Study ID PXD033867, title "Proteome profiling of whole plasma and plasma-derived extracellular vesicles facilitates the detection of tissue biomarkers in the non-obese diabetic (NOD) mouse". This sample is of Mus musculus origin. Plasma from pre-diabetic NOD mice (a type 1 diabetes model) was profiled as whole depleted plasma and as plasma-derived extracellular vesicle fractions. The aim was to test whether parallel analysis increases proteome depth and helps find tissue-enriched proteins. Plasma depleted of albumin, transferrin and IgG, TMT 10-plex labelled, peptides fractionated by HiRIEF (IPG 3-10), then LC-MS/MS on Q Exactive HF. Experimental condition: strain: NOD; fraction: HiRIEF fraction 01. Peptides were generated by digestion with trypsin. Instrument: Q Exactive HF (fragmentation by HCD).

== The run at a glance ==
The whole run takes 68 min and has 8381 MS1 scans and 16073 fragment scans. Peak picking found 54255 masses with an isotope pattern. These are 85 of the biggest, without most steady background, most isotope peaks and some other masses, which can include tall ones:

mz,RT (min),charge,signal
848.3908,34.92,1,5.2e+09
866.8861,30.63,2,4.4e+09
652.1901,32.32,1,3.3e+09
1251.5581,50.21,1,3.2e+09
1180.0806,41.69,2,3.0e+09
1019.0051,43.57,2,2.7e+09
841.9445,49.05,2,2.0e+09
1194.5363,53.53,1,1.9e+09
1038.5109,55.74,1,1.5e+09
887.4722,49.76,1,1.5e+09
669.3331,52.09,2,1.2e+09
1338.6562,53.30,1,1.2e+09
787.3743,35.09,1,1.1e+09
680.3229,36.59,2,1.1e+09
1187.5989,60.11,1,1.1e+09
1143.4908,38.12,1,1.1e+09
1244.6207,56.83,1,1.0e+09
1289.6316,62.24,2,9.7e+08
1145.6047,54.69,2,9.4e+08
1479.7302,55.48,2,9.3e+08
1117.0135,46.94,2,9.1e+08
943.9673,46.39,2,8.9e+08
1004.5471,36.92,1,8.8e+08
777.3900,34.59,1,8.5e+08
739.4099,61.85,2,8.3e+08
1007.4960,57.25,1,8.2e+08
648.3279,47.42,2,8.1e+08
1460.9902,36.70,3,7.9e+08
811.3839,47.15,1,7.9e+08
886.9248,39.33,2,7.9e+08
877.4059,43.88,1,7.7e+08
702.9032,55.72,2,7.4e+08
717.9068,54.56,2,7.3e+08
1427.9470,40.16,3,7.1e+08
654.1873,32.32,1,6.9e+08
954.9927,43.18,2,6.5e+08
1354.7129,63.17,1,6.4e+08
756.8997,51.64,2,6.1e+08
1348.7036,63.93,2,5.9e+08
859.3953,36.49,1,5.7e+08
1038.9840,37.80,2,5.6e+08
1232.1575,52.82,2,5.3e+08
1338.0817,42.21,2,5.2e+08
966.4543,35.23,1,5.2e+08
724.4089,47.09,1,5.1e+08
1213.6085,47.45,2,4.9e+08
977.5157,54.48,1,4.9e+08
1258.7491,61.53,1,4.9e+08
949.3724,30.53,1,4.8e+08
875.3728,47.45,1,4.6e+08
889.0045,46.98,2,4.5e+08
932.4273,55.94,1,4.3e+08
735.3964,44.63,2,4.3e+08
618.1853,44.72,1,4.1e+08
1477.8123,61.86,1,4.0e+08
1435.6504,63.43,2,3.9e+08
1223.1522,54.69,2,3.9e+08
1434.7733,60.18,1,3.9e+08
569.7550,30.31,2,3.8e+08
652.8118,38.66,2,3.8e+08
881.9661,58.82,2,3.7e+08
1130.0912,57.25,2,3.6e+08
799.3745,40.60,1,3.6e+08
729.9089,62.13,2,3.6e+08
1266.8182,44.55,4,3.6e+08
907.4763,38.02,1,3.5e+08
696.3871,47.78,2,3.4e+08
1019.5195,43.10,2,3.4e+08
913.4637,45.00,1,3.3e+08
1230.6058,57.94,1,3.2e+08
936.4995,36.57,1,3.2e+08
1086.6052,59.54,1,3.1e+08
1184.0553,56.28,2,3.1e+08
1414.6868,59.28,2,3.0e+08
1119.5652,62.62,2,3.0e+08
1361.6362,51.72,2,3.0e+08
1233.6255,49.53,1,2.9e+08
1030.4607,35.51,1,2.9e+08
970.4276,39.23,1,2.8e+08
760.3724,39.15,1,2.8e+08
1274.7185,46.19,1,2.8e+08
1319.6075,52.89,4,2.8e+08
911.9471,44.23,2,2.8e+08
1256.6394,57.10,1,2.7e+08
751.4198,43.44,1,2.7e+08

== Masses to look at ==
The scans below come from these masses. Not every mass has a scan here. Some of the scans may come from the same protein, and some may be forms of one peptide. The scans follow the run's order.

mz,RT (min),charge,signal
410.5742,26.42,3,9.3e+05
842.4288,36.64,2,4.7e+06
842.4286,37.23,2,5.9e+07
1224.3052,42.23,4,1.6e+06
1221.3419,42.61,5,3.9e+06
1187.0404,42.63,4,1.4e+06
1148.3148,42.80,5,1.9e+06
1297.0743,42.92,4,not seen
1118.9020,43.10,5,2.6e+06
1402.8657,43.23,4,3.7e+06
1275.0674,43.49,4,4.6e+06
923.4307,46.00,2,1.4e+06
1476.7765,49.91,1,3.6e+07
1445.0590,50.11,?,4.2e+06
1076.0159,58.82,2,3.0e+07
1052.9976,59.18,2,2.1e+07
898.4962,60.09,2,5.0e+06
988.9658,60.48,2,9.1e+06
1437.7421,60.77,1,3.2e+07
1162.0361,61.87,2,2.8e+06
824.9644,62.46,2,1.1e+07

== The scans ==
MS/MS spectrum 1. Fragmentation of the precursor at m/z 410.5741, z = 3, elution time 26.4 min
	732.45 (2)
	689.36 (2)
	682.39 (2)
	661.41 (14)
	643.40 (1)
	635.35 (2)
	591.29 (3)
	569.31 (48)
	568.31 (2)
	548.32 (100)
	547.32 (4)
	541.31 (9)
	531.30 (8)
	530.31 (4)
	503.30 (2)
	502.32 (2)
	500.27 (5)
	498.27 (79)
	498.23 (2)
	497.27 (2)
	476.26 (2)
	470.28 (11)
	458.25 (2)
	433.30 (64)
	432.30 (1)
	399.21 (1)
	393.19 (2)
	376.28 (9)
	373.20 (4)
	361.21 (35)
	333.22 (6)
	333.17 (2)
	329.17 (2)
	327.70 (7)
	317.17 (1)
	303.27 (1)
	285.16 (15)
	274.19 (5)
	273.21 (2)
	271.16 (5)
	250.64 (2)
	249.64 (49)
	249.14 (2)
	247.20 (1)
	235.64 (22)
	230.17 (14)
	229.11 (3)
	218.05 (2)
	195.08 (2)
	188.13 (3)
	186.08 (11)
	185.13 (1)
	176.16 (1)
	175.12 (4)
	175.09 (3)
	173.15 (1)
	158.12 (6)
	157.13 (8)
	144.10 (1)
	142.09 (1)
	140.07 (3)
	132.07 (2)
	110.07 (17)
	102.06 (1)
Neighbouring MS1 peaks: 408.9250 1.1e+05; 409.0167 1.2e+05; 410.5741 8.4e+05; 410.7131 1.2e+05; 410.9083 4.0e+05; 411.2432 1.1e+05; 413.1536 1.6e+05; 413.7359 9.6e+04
Marked peaks: {"imm(H)": 110.07, "AI-CO internal": 157.13, "AI internal": 185.13, "intact tag": 230.17, "b2++": 249.64, "b3++": 285.16, "a1": 333.22, "b1": 361.21, "y1": 376.28, "b5++": 399.21, "y2": 433.30, "a2": 470.28, "b2": 498.27, "y3-H2O": 530.31, "y3-NH3": 531.30, "a3": 541.31, "y3": 548.32, "b3": 569.31, "y4-H2O": 643.40, "y4": 661.41, "b4": 682.39, "y5": 732.45}
Interpretation: [TMT6plex]-MHAIN[Deamidated]GK[TMT6plex]
Chance of being right: 99%
Alternative assignments: n/a
Protein: Ceruloplasmin (Cp, Q61147) (or a close relative)

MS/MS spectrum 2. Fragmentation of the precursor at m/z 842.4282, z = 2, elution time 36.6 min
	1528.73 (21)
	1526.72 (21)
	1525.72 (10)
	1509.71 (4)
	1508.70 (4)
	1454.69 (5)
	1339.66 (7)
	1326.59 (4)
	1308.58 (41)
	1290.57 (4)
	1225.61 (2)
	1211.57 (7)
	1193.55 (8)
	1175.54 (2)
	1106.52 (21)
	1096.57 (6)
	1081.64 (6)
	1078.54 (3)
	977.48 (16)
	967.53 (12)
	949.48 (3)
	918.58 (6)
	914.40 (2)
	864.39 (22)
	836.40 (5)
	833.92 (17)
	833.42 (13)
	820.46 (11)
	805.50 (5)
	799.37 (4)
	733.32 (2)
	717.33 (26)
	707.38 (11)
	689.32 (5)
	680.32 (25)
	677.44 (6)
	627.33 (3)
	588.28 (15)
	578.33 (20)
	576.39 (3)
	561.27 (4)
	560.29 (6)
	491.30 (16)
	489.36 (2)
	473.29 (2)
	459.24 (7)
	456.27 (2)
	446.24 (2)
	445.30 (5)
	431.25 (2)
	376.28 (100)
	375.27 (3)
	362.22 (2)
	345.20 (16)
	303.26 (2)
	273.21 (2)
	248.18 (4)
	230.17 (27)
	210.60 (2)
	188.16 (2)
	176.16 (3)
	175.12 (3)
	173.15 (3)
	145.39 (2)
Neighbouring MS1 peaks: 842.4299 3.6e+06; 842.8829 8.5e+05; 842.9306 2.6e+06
Marked peaks: {"intact tag": 230.17, "b1": 345.20, "y1": 376.28, "a2": 431.25, "b2": 459.24, "y2-H2O": 473.29, "y2": 491.30, "a3": 560.29, "y3": 578.33, "b3": 588.28, "y4": 707.38, "b4": 717.33, "y5": 820.46, "parent-H2O++": 833.42, "parent-NH3++": 833.92, "a5": 836.40, "b5": 864.39, "a6": 949.48, "y6": 967.53, "b6": 977.48, "y7": 1096.57, "b7": 1106.52, "b8-H2O": 1175.54, "b8": 1193.55, "y8": 1225.61, "b9-H2O": 1290.57, "b9": 1308.58, "y9": 1339.66}
Interpretation: [TMT6plex]-DNEEFLESN[Deamidated]K[TMT6plex]
Chance of being right: 99%
Alternative assignments: n/a
Protein: Ceruloplasmin (Cp, Q61147)

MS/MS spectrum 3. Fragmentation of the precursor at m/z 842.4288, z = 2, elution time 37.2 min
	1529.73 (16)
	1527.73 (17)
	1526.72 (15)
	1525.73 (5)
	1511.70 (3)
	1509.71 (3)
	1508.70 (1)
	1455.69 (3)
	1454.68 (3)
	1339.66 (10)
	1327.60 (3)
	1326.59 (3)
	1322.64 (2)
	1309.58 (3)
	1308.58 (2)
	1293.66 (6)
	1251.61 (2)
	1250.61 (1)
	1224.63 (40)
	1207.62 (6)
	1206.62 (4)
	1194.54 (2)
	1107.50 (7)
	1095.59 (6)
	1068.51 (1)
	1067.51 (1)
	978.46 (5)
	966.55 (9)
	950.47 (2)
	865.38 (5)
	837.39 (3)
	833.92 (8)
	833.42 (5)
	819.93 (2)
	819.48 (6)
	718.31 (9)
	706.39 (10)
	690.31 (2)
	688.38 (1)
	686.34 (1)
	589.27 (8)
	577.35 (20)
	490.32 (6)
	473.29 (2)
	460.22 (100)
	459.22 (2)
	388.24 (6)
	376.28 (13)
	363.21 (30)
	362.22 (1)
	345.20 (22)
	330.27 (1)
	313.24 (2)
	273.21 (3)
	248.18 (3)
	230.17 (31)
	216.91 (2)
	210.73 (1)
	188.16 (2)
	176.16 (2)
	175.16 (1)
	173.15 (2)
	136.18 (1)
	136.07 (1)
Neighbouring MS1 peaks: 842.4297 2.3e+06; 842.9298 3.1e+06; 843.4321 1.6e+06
The same precursor as scan 2. A modification may sit on another residue here, which would move the fragments between the two sites. Recurring here: that scan's b1, b9, y1 and y9.
Marked peaks: {"intact tag": 230.17, "b1": 345.20, "y1": 376.28, "b2": 460.22, "y2-NH3": 473.29, "y2": 490.32, "y3": 577.35, "b3": 589.27, "y4-H2O": 688.38, "a4": 690.31, "y4": 706.39, "b4": 718.31, "y5": 819.48, "parent-H2O++": 833.42, "parent-NH3++": 833.92, "a5": 837.39, "b5": 865.38, "a6": 950.47, "y6": 966.55, "b6": 978.46, "y7": 1095.59, "b7": 1107.50, "b8": 1194.54, "y8-H2O": 1206.62, "y8-H2O isotope": 1207.62, "y8": 1224.63, "b9": 1308.58, "b9 isotope": 1309.58, "y9-NH3": 1322.64, "y9": 1339.66}
Interpretation: [TMT6plex]-DN[Deamidated]EEFLESNK[TMT6plex]
Chance of being right: 99%
Alternative assignments: n/a
Protein: Ceruloplasmin (Cp, Q61147)

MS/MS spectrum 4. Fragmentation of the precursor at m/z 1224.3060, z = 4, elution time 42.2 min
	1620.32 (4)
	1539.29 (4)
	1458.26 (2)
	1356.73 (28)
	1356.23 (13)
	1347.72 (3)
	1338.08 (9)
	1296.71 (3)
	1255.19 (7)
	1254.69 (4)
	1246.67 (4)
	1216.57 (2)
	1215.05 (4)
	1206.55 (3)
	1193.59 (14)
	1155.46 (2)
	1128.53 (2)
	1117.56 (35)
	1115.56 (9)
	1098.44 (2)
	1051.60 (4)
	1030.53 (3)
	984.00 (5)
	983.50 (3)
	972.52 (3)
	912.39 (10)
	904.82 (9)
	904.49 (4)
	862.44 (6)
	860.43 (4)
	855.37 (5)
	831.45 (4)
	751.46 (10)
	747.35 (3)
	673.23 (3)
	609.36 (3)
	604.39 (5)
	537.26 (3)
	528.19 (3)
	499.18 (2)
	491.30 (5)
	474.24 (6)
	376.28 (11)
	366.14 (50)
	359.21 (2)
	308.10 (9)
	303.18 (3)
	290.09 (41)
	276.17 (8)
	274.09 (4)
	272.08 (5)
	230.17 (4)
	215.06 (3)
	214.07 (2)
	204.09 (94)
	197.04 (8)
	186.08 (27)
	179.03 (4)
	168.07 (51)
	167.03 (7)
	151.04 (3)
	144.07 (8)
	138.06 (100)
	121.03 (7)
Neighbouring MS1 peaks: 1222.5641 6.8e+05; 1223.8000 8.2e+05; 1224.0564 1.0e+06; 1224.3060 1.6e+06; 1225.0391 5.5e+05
Marked peaks: {"oxonium HexNAc fragment": 138.06, "oxonium HexNAc fragment": 144.07, "oxonium HexNAc-2H2O": 168.07, "oxonium HexNAc-H2O": 186.08, "oxonium HexNAc": 204.09, "intact tag": 230.17, "b1": 359.21, "oxonium HexHexNAc": 366.14, "y1": 376.28, "y2": 491.30, "oxonium Hex2HexNAc": 528.19, "y3": 604.39, "b3": 609.36, "y4": 751.46, "Y1+++": 904.49, "Y1+++ isotope": 904.82, "y7": 1051.60, "Y0++": 1254.69, "Y0++ isotope": 1255.19, "Y1++": 1356.23, "Y1++ isotope": 1356.73}
Interpretation: [TMT6plex]-ELHHLQEQNVSNVFLDK[TMT6plex] with an N-glycan of about 2385 Da, composition not settled, taking the precursor as the M+1 isotope peak
Chance of being right: 90%
Alternative assignments: n/a
Protein: Ceruloplasmin (Cp, Q61147)

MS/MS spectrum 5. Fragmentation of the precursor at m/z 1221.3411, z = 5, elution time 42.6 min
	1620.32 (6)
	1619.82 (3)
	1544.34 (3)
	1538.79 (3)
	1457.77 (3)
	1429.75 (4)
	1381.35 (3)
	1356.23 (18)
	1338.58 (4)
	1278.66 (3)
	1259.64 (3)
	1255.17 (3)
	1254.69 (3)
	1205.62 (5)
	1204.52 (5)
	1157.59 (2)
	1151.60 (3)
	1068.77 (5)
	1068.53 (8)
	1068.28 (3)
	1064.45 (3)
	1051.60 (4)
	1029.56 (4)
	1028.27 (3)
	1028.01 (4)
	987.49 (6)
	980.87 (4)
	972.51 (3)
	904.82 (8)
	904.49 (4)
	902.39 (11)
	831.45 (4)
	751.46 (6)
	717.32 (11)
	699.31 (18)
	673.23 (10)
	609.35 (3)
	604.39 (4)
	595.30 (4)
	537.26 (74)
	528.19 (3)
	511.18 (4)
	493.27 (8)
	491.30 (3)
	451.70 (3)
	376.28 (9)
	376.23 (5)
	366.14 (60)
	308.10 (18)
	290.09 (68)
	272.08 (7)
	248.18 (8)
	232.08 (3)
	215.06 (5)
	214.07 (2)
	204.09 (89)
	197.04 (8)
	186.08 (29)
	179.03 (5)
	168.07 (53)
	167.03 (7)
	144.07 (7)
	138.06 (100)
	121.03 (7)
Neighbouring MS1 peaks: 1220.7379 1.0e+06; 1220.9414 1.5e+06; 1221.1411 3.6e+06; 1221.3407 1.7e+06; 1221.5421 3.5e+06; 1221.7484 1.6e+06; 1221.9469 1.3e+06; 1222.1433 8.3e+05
Marked peaks: {"oxonium HexNAc fragment": 138.06, "oxonium HexNAc fragment": 144.07, "oxonium HexNAc-2H2O": 168.07, "oxonium HexNAc-H2O": 186.08, "oxonium HexNAc": 204.09, "oxonium HexHexNAc": 366.14, "y4++": 376.23, "y1": 376.28, "y2": 491.30, "oxonium Hex2HexNAc": 528.19, "y3": 604.39, "b3": 609.35, "y4": 751.46, "Y1+++": 904.49, "Y1+++ isotope": 904.82, "y7": 1051.60, "Y0++": 1254.69, "Y1++": 1356.23, "b10": 1457.77, "Y3++": 1538.79, "Y4++": 1619.82, "Y4++ isotope": 1620.32}
Interpretation: [TMT6plex]-ELHHLQEQNVSNVFLDK[TMT6plex] plus an N-glycan near 3592 Da; its composition is open, taking the precursor as the M+2 isotope peak
Chance of being right: 90%
Alternative assignments: n/a
Protein: Ceruloplasmin (Cp, Q61147)

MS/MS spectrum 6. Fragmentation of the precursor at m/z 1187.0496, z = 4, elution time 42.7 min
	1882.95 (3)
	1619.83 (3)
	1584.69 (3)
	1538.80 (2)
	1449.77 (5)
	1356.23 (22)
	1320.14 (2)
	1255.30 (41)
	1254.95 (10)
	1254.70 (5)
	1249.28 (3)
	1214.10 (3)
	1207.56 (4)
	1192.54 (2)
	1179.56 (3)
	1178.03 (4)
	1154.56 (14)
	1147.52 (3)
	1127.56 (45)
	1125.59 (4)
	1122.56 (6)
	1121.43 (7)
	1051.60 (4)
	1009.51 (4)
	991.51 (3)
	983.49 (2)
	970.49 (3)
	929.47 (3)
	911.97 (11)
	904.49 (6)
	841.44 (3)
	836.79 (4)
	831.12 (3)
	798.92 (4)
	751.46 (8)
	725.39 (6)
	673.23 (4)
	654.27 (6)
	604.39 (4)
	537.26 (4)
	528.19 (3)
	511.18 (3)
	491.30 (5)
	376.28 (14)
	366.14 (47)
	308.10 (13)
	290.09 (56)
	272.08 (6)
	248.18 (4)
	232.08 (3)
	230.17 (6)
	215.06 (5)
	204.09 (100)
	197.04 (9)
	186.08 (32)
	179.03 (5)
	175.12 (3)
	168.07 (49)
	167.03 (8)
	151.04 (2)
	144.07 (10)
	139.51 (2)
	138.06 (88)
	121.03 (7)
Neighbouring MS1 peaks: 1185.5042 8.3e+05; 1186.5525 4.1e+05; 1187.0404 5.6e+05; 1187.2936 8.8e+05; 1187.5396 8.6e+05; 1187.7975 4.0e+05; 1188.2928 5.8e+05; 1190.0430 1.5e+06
Marked peaks: {"oxonium HexNAc fragment": 138.06, "oxonium HexNAc fragment": 144.07, "oxonium HexNAc-2H2O": 168.07, "oxonium HexNAc-H2O": 186.08, "oxonium HexNAc": 204.09, "intact tag": 230.17, "oxonium NeuGc-H2O": 290.09, "oxonium NeuGc": 308.10, "oxonium HexHexNAc": 366.14, "y1": 376.28, "y2": 491.30, "oxonium Hex2HexNAc": 528.19, "y3": 604.39, "y4": 751.46, "Y0+++": 836.79, "Y1+++": 904.49, "y7": 1051.60, "Y1++": 1356.23, "Y3++": 1538.80, "Y4++": 1619.83}
Interpretation: [TMT6plex]-ELHHLQEQNVSNVFLDK[TMT6plex] carrying about 2237 Da of N-glycan of unsettled composition
Chance of being right: 90%
Alternative assignments: n/a
Protein: Ceruloplasmin (Cp, Q61147)

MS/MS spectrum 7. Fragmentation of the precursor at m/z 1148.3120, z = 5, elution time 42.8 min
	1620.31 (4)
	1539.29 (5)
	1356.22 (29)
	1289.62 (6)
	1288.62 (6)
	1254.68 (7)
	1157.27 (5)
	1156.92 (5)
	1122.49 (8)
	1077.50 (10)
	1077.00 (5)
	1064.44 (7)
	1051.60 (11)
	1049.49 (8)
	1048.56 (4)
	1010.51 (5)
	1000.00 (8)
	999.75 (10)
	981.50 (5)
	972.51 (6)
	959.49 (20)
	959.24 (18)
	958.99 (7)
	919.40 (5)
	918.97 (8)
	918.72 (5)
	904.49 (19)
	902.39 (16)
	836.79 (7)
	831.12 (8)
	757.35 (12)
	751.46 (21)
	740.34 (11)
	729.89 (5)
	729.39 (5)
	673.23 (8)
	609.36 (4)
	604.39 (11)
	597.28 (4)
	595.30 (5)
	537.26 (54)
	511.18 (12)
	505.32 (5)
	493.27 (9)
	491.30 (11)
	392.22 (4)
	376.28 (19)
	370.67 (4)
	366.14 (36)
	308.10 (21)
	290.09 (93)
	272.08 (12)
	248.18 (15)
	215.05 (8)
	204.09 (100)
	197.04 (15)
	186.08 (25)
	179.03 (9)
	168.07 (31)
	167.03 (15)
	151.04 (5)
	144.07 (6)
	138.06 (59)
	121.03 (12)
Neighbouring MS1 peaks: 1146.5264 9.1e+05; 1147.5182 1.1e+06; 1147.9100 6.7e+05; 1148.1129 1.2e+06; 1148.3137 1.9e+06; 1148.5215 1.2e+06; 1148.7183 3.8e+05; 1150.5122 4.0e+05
Marked peaks: {"oxonium HexNAc fragment": 138.06, "oxonium HexNAc fragment": 144.07, "oxonium HexNAc-2H2O": 168.07, "oxonium HexNAc-H2O": 186.08, "oxonium HexNAc": 204.09, "oxonium HexHexNAc": 366.14, "y1": 376.28, "y2": 491.30, "y3": 604.39, "b3": 609.36, "b10++": 729.39, "b10++ isotope": 729.89, "y4": 751.46, "Y0+++": 836.79, "Y1+++": 904.49, "y7": 1051.60, "Y0++": 1254.68, "Y1++": 1356.22}
Interpretation: [TMT6plex]-ELHHLQEQNVSNVFLDK[TMT6plex], glycosylated (about 3227 Da of glycan, composition uncertain), taking the precursor as the M+2 isotope peak
Chance of being right: 90%
Alternative assignments: n/a
Protein: Ceruloplasmin (Cp, Q61147)

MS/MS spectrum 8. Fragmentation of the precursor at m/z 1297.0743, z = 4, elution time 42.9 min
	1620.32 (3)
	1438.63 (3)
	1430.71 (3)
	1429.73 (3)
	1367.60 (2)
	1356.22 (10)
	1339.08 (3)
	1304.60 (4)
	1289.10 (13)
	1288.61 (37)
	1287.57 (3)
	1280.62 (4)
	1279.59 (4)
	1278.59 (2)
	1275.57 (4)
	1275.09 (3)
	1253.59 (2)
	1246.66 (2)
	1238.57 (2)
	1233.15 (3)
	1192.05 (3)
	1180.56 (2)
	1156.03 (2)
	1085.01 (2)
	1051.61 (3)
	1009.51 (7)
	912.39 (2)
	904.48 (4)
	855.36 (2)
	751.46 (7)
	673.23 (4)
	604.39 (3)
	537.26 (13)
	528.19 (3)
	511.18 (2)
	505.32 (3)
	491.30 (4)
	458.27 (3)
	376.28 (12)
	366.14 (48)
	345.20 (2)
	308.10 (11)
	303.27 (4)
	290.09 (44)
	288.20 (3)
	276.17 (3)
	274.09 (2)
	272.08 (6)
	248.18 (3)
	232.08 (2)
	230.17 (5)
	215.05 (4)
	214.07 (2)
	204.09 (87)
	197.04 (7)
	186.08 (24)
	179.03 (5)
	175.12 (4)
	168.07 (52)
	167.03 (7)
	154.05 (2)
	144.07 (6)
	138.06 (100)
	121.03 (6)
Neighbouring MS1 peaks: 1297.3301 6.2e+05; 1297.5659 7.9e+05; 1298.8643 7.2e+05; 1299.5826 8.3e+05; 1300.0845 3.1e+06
Marked peaks: no ion series assigned
Interpretation: unknown

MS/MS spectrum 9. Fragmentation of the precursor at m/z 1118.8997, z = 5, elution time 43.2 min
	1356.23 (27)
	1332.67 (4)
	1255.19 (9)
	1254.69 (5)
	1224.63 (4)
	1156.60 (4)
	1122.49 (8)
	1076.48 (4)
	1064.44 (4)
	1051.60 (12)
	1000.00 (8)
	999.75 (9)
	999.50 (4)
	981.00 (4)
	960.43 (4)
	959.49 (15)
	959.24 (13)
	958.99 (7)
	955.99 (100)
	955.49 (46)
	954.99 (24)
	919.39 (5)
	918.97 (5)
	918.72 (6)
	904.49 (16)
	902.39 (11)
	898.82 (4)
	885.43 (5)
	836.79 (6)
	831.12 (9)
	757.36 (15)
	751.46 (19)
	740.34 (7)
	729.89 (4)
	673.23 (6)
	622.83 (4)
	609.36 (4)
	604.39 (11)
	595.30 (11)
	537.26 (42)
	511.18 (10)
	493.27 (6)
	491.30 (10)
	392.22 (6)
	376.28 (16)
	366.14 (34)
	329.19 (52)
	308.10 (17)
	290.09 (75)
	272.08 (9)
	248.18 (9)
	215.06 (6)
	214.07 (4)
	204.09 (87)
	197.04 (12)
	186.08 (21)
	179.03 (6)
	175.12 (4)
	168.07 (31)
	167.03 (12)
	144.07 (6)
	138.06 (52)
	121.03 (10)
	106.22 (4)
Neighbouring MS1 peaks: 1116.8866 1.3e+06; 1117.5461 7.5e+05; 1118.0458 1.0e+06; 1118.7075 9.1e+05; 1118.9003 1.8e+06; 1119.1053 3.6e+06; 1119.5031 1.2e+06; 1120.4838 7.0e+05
Marked peaks: {"oxonium HexNAc fragment": 138.06, "oxonium HexNAc fragment": 144.07, "oxonium HexNAc-2H2O": 168.07, "oxonium HexNAc-H2O": 186.08, "oxonium HexNAc": 204.09, "oxonium HexHexNAc": 366.14, "y1": 376.28, "y2": 491.30, "y3": 604.39, "b3": 609.36, "b8++": 622.83, "y4": 751.46, "Y0+++": 836.79, "Y1+++": 904.49, "y7": 1051.60, "Y0++": 1254.69, "Y0++ isotope": 1255.19, "Y1++": 1356.23}
Interpretation: [TMT6plex]-ELHHLQEQNVSNVFLDK[TMT6plex] with an N-glycan of about 3082 Da, composition not settled
Chance of being right: 90%
Alternative assignments: n/a
Protein: Ceruloplasmin (Cp, Q61147)

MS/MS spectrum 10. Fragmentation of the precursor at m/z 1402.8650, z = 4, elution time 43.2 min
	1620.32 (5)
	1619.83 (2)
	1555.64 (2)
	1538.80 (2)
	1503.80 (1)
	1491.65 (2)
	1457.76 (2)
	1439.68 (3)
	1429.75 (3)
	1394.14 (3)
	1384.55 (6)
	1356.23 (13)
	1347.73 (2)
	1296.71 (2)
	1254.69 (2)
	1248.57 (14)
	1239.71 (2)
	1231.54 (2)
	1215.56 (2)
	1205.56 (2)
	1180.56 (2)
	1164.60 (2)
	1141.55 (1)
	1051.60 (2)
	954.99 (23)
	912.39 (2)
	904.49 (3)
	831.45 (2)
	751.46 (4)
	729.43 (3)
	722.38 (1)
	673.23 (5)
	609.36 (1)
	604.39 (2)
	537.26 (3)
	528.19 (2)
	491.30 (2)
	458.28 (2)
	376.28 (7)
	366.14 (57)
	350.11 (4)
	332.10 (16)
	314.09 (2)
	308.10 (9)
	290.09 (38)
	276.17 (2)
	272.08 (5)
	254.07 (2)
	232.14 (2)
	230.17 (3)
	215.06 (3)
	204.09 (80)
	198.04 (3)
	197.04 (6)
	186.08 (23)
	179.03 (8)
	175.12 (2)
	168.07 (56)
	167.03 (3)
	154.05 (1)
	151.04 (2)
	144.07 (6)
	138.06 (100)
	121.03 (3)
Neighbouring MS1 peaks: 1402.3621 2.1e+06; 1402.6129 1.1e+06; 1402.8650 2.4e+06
Marked peaks: {"oxonium HexNAc fragment": 138.06, "oxonium HexNAc fragment": 144.07, "oxonium HexNAc-2H2O": 168.07, "oxonium HexNAc-H2O": 186.08, "oxonium HexNAc": 204.09, "intact tag": 230.17, "oxonium HexHexNAc": 366.14, "y1": 376.28, "y2": 491.30, "oxonium Hex2HexNAc": 528.19, "y3": 604.39, "b3": 609.36, "y4": 751.46, "Y1+++": 904.49, "y7": 1051.60, "Y0++": 1254.69, "Y1++": 1356.23, "b10": 1457.76, "y11-H2O": 1503.80, "Y3++": 1538.80, "Y4++": 1619.83, "Y4++ isotope": 1620.32}
Interpretation: [TMT6plex]-ELHHLQEQNVSNVFLDK[TMT6plex] carrying about 3098 Da of N-glycan of unsettled composition, taking the precursor as the M+2 isotope peak
Chance of being right: 90%
Alternative assignments: n/a
Protein: Ceruloplasmin (Cp, Q61147)

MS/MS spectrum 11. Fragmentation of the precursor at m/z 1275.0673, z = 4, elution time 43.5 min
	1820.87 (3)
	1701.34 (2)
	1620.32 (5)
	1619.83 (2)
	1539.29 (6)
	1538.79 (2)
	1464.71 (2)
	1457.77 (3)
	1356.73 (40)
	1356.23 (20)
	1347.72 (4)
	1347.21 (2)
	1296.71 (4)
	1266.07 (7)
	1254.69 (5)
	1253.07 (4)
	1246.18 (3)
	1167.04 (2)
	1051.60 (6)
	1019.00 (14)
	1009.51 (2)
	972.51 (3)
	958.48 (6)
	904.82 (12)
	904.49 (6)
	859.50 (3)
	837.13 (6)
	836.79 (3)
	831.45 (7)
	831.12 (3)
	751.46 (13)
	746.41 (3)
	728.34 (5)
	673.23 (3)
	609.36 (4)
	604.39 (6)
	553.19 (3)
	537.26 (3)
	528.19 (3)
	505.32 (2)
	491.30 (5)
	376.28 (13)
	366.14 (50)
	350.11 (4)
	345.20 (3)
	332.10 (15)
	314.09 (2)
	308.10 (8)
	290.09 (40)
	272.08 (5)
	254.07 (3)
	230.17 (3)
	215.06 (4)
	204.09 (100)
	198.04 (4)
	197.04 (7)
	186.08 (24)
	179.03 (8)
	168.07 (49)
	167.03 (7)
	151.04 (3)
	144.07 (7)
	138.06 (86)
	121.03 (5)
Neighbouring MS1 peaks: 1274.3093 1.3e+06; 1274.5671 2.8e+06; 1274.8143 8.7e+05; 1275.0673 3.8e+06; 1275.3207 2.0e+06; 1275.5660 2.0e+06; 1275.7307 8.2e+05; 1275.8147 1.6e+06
Marked peaks: {"oxonium HexNAc fragment": 138.06, "oxonium HexNAc fragment": 144.07, "oxonium HexNAc-2H2O": 168.07, "oxonium HexNAc-H2O": 186.08, "oxonium HexNAc": 204.09, "intact tag": 230.17, "oxonium HexHexNAc": 366.14, "y1": 376.28, "y2": 491.30, "oxonium Hex2HexNAc": 528.19, "y3": 604.39, "b3": 609.36, "b4": 746.41, "y4": 751.46, "Y0+++": 836.79, "Y0+++ isotope": 837.13, "b5": 859.50, "Y1+++": 904.49, "Y1+++ isotope": 904.82, "y7": 1051.60, "Y0++": 1254.69, "Y1++": 1356.23, "Y1++ isotope": 1356.73, "b10": 1457.77, "Y3++": 1538.79, "Y3++ isotope": 1539.29, "Y4++": 1619.83}
Interpretation: [TMT6plex]-ELHHLQEQNVSNVFLDK[TMT6plex] with an N-glycan of about 2587 Da, composition not settled, taking the precursor as the M+2 isotope peak
Chance of being right: 90%
Alternative assignments: n/a
Protein: Ceruloplasmin (Cp, Q61147)

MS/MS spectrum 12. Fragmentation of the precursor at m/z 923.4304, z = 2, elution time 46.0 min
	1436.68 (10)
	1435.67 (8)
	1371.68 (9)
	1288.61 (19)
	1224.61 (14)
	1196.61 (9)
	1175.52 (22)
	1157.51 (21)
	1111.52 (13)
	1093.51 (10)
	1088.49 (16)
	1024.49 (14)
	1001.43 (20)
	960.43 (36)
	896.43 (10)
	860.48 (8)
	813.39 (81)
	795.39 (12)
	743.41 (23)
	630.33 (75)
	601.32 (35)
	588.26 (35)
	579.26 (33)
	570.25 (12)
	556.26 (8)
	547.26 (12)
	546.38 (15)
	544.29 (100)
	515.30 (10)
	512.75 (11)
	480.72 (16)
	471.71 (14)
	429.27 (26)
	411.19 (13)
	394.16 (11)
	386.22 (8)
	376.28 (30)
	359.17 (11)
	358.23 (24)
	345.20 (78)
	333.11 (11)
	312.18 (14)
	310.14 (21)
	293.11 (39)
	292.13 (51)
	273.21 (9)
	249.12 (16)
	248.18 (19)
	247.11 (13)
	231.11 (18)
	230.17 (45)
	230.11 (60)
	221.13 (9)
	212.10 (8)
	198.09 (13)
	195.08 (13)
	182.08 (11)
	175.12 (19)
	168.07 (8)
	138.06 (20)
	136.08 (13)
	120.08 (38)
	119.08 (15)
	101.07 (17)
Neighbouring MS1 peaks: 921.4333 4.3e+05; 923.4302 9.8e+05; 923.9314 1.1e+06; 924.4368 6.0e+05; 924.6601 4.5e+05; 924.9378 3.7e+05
Marked peaks: {"imm(Q)": 101.07, "imm(F)": 120.08, "imm(Y)": 136.08, "y1": 182.08, "intact tag": 230.17, "y2-H2O": 292.13, "y2-NH3": 293.11, "y2": 310.14, "b1": 358.23, "y3-NH3": 394.16, "y3": 411.19, "b2": 429.27, "b3": 544.29, "b4": 601.32, "b6-H2O": 795.39, "b6": 813.39, "b7-CH4SO": 896.43, "b7": 960.43, "b8-CH4SO": 1024.49, "b8": 1088.49, "b9-CH4SO": 1111.52, "b9-H2O": 1157.51, "b9": 1175.52, "b10-CH4SO": 1224.61, "b10": 1288.61, "b11-CH4SO": 1371.68, "b11": 1435.67, "b11 isotope": 1436.68}
Interpretation: [TMT6plex]-QADGPDM[Oxidation]QSLFTQY
Chance of being right: 99%
Alternative assignments: n/a
Protein: Apolipoprotein A-II (Apoa2, P09813)

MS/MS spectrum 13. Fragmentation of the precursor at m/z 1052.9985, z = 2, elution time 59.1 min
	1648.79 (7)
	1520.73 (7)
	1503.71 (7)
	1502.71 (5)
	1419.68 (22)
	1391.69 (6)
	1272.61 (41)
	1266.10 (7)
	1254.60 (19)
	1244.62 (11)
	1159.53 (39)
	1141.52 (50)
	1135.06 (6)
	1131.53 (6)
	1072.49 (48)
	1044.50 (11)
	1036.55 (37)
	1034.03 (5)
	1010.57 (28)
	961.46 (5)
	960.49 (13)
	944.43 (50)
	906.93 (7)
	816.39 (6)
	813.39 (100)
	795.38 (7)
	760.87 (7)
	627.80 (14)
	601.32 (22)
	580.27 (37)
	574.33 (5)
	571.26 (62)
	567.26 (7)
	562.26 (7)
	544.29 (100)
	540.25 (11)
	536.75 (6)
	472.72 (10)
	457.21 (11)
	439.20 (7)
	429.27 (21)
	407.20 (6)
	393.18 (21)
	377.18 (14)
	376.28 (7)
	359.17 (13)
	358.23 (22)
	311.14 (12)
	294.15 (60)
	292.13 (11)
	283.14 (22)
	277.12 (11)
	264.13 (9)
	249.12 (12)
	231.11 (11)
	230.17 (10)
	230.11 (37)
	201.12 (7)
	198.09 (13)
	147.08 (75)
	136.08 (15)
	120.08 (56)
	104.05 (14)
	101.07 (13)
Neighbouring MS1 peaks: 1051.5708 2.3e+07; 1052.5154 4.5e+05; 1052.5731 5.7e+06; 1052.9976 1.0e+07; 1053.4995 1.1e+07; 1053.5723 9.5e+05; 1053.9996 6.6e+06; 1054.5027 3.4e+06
Against scan 12, this peptide measures about 259.14 Da heavier. The peaks in common include that scan's b1, b2, b3, b4 and b6.
Marked peaks: {"imm(Q)": 101.07, "imm(M)": 104.05, "imm(F)": 120.08, "imm(Y)": 136.08, "y1": 147.08, "SL internal": 201.12, "TQ internal": 230.11, "intact tag": 230.17, "FT-H2O internal": 231.11, "FT internal": 249.12, "QY-CO internal": 264.13, "y2-NH3": 277.12, "YF-CO internal": 283.14, "QY internal": 292.13, "y2": 294.15, "YF internal": 311.14, "b1": 358.23, "FTQ-H2O internal": 359.17, "FTQ internal": 377.18, "TQY internal": 393.18, "b2": 429.27, "y3-H2O": 439.20, "y3": 457.21, "FTQY internal": 540.25, "b3": 544.29, "y4-H2O": 567.26, "b4": 601.32, "b6-H2O": 795.38, "b6": 813.39, "b7": 944.43, "a8": 1044.50, "b8": 1072.49, "a9": 1131.53, "b9-H2O": 1141.52, "b9": 1159.53, "a10": 1244.62, "b10-H2O": 1254.60, "b10": 1272.61, "a11": 1391.69, "b11": 1419.68, "b12-H2O": 1502.71, "b12-H2O isotope": 1503.71, "b12": 1520.73, "b13": 1648.79}
Interpretation: [TMT6plex]-QADGPDMQSLFTQYFQ
Chance of being right: 99%
Alternative assignments: n/a
Protein: Apolipoprotein A-II (Apoa2, P09813)

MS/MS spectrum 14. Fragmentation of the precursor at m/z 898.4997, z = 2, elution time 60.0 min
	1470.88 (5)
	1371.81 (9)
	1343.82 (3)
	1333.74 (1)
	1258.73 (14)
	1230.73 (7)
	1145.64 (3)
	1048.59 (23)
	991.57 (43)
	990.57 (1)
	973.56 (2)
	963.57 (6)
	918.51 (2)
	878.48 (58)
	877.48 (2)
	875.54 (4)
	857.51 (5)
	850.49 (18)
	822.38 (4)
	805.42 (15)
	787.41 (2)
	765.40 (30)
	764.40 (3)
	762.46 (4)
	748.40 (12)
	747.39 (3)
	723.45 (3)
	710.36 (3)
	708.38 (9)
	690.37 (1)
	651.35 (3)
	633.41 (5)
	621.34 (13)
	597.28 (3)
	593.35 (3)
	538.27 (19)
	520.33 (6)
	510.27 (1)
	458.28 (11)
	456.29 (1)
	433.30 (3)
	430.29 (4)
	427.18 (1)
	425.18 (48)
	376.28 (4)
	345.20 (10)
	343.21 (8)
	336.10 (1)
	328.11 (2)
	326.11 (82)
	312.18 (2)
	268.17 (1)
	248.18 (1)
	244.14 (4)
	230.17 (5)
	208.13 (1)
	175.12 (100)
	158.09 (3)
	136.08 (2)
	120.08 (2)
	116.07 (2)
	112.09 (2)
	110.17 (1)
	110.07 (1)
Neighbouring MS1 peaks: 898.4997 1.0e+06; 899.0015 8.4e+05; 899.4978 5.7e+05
Marked peaks: {"imm(R-NH3)": 112.09, "imm(Y)": 136.08, "y1-NH3": 158.09, "y1": 175.12, "intact tag": 230.17, "IGP internal": 268.17, "y2": 326.11, "b1": 345.20, "y3": 425.18, "a2": 430.29, "b2": 458.28, "y4": 538.27, "a3": 593.35, "b3": 621.34, "y5": 651.35, "b4-H2O": 690.37, "b4": 708.38, "b5-H2O": 747.39, "y6": 748.40, "b5": 765.40, "y7": 805.42, "a6": 850.49, "b6": 878.48, "y8": 918.51, "a7": 963.57, "b7-H2O": 973.56, "b7": 991.57, "b8": 1048.59, "b9": 1145.64, "a10": 1230.73, "b10": 1258.73, "a11": 1343.82, "b11": 1371.81, "b12": 1470.88}
Interpretation: [TMT6plex]-DLYSGLIGPLIVC[Trioxidation]R
Chance of being right: 90%
Alternative assignments: n/a
Protein: Ceruloplasmin (Cp, Q61147)

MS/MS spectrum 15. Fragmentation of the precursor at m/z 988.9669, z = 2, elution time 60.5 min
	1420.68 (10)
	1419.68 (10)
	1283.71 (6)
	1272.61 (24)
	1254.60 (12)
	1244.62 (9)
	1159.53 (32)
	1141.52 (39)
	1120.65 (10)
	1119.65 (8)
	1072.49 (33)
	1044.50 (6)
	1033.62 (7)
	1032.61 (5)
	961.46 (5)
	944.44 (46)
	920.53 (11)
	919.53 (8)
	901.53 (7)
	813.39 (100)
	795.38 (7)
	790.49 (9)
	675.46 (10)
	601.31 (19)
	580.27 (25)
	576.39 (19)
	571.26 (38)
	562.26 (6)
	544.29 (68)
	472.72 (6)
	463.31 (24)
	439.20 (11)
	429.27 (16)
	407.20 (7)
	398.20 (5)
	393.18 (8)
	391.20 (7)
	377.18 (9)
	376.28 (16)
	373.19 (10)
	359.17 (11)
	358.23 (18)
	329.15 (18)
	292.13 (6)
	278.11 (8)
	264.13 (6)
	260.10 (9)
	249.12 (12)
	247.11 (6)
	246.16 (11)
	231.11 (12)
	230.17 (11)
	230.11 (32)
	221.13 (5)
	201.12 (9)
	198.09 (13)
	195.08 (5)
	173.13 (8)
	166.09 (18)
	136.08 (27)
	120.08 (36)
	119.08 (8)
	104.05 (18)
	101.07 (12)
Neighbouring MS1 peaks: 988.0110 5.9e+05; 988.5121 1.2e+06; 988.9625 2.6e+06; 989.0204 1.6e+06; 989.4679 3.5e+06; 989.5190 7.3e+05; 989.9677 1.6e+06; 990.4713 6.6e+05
Compared with scan 13, this peptide measures about 128.06 Da lighter. The peaks in common include scan 13's b3, b4, b6, b7, b8, b9, b10 and b11. Moved by the same mass: scan 13's y2 to 166.09 (y1 here), y3 to 329.15 (y2 here).
Marked peaks: {"imm(Q)": 101.07, "imm(M)": 104.05, "imm(F)": 120.08, "imm(Y)": 136.08, "y1": 166.09, "SL-CO internal": 173.13, "SL internal": 201.12, "FT-CO internal": 221.13, "TQ internal": 230.11, "intact tag": 230.17, "FT-H2O internal": 231.11, "FT internal": 249.12, "MQ internal": 260.10, "QY-CO internal": 264.13, "QY internal": 292.13, "y2": 329.15, "b1": 358.23, "FTQ-H2O internal": 359.17, "FTQ internal": 377.18, "TQY internal": 393.18, "b2": 429.27, "y3-H2O": 439.20, "b3": 544.29, "b4": 601.31, "b6-H2O": 795.38, "b6": 813.39, "b7": 944.44, "a8": 1044.50, "b8": 1072.49, "b9-H2O": 1141.52, "b9": 1159.53, "a10": 1244.62, "b10-H2O": 1254.60, "b10": 1272.61, "b11": 1419.68, "b11 isotope": 1420.68}
Interpretation: [TMT6plex]-QADGPDMQSLFTQYF
Chance of being right: 99%
Alternative assignments: n/a
Protein: Apolipoprotein A-II (Apoa2, P09813)

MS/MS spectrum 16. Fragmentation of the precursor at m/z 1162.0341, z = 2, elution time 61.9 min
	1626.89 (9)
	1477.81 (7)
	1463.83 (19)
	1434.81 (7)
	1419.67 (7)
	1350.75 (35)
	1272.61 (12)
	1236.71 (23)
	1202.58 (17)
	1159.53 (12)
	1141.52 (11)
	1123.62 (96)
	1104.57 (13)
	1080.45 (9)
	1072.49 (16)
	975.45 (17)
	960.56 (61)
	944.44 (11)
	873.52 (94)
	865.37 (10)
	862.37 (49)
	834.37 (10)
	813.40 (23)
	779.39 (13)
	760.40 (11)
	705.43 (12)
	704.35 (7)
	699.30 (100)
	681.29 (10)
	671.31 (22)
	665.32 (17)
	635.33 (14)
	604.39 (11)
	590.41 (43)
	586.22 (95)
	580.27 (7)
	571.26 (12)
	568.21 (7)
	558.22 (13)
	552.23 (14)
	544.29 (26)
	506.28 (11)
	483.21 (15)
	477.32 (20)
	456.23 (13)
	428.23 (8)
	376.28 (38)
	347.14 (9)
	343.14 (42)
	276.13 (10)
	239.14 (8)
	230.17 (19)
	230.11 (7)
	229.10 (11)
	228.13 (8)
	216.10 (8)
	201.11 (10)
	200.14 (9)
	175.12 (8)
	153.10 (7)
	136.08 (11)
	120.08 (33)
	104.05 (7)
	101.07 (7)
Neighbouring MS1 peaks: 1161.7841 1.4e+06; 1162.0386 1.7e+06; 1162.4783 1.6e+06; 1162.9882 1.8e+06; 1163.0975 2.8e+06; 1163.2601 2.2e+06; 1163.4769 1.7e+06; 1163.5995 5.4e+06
Compared with scan 13, this peptide measures about 218.07 Da heavier. Shared peaks include that scan's b3, b6, b7, b8, b9, b10 and b11.
Marked peaks: {"imm(Q)": 101.07, "imm(M)": 104.05, "imm(F)": 120.08, "imm(Y)": 136.08, "intact tag": 230.17, "y3-H2O": 347.14, "b3": 544.29, "b6": 813.40, "b7": 944.44, "b8": 1072.49, "b9-H2O": 1141.52, "b9": 1159.53, "b10": 1272.61, "b11": 1419.67}
Interpretation: [TMT6plex]-QADGPDMQSLFTQYFQSM
Chance of being right: 75%
Alternative assignments: n/a
Protein: Apolipoprotein A-II (Apoa2, P09813), if the peptide is right

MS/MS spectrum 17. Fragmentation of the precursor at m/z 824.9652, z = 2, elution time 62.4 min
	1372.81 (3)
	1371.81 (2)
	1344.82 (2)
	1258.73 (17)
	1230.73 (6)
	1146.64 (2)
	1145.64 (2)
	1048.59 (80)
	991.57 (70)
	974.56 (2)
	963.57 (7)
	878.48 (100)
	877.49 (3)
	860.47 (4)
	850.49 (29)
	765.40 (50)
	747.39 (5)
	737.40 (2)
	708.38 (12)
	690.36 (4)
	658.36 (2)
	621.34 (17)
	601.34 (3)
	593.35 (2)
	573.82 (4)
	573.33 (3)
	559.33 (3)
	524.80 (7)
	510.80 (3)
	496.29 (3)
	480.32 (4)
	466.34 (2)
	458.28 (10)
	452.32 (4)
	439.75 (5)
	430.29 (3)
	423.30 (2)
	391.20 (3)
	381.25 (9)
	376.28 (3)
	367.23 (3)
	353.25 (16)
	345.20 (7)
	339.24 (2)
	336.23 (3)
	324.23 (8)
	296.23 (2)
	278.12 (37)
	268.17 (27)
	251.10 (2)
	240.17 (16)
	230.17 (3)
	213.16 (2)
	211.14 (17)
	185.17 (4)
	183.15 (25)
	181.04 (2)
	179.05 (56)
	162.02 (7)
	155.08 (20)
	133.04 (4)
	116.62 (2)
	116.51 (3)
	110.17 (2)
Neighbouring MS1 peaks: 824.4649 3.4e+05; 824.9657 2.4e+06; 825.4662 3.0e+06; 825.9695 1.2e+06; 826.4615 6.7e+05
Against scan 14, the neutral mass is about 147.07 Da lighter. Recurring here: scan 14's b4, b5, b6, b7, b8, b9, b10 and b11. Moved by the same mass: scan 14's y2 to 179.05 (y1 here), y3 to 278.12 (y2 here), y4 to 391.20 (y3 here), y6 to 601.34 (y5 here), y7 to 658.36 (y6 here).
Marked peaks: {"imm(C(cam))": 133.04, "GP internal": 155.08, "y1": 179.05, "PL-CO internal": 183.15, "IV-CO internal": 185.17, "PL internal": 211.14, "IV internal": 213.16, "intact tag": 230.17, "YS internal": 251.10, "IGP internal": 268.17, "y2": 278.12, "PLI internal": 324.23, "b1": 345.20, "LIGP internal": 381.25, "y3": 391.20, "PLIV internal": 423.30, "a2": 430.29, "b2": 458.28, "a3": 593.35, "y5": 601.34, "b3": 621.34, "y6": 658.36, "b4-H2O": 690.36, "b4": 708.38, "a5": 737.40, "b5-H2O": 747.39, "b5": 765.40, "a6": 850.49, "b6-H2O": 860.47, "b6": 878.48, "a7": 963.57, "b7": 991.57, "b8": 1048.59, "b9": 1145.64, "b9 isotope": 1146.64, "a10": 1230.73, "b10": 1258.73, "b11": 1371.81, "b11 isotope": 1372.81}
Interpretation: [TMT6plex]-DLYSGLIGPLIVC[Carbamidomethyl]
Chance of being right: 99%
Alternative assignments: n/a
Protein: Ceruloplasmin (Cp, Q61147)

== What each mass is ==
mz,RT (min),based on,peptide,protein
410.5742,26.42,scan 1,[TMT6plex]-MHAIN[Deamidated]GK[TMT6plex],Cp (or a close relative)
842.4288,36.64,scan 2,[TMT6plex]-DNEEFLESN[Deamidated]K[TMT6plex],Cp
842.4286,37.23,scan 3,[TMT6plex]-DN[Deamidated]EEFLESNK[TMT6plex],Cp
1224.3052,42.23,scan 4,"[TMT6plex]-ELHHLQEQNVSNVFLDK[TMT6plex] plus an N-glycan near 2385 Da; its composition is open, taking the precursor as the M+1 isotope peak",Cp
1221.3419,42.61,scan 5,"[TMT6plex]-ELHHLQEQNVSNVFLDK[TMT6plex] carrying about 3592 Da of N-glycan of unsettled composition, taking the precursor as the M+2 isotope peak",Cp
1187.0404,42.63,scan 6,[TMT6plex]-ELHHLQEQNVSNVFLDK[TMT6plex] carrying about 2237 Da of N-glycan of unsettled composition,Cp
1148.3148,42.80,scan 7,"[TMT6plex]-ELHHLQEQNVSNVFLDK[TMT6plex], glycosylated (about 3227 Da of glycan, composition uncertain), taking the precursor as the M+2 isotope peak",Cp
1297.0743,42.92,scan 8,unknown,-
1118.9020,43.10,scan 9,[TMT6plex]-ELHHLQEQNVSNVFLDK[TMT6plex] carrying about 3082 Da of N-glycan of unsettled composition,Cp
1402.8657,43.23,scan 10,"[TMT6plex]-ELHHLQEQNVSNVFLDK[TMT6plex] carrying about 3098 Da of N-glycan of unsettled composition, taking the precursor as the M+2 isotope peak",Cp
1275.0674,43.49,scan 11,"[TMT6plex]-ELHHLQEQNVSNVFLDK[TMT6plex] plus an N-glycan near 2587 Da; its composition is open, taking the precursor as the M+2 isotope peak",Cp
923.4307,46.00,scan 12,[TMT6plex]-QADGPDM[Oxidation]QSLFTQY,Apoa2
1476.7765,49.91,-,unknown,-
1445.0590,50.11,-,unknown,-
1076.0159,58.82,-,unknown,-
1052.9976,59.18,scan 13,[TMT6plex]-QADGPDMQSLFTQYFQ,Apoa2
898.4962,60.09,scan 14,[TMT6plex]-DLYSGLIGPLIVC[Trioxidation]R,Cp
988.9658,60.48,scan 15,[TMT6plex]-QADGPDMQSLFTQYF,Apoa2
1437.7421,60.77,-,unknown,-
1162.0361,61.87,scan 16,[TMT6plex]-QADGPDMQSLFTQYFQSM (uncertain),"Apoa2, if the peptide is right"
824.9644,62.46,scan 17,[TMT6plex]-DLYSGLIGPLIVC[Carbamidomethyl],Cp

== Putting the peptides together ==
- Scans 1, 2, 3, 4, 5, 6, 7, 9, 10, 11, 14 and 17: 5 peptides of Ceruloplasmin (Cp, Q61147). These scans cover residues 749-765, 883-896 and 943-959 of its 1061 residues. 1 of the peptides could also come from a close relative.
- Scans 12, 13 and 15: 3 peptides of Apolipoprotein A-II (Apoa2, P09813). These scans cover residues 24-39 of its 102 residues. Scan 16 may belong here too.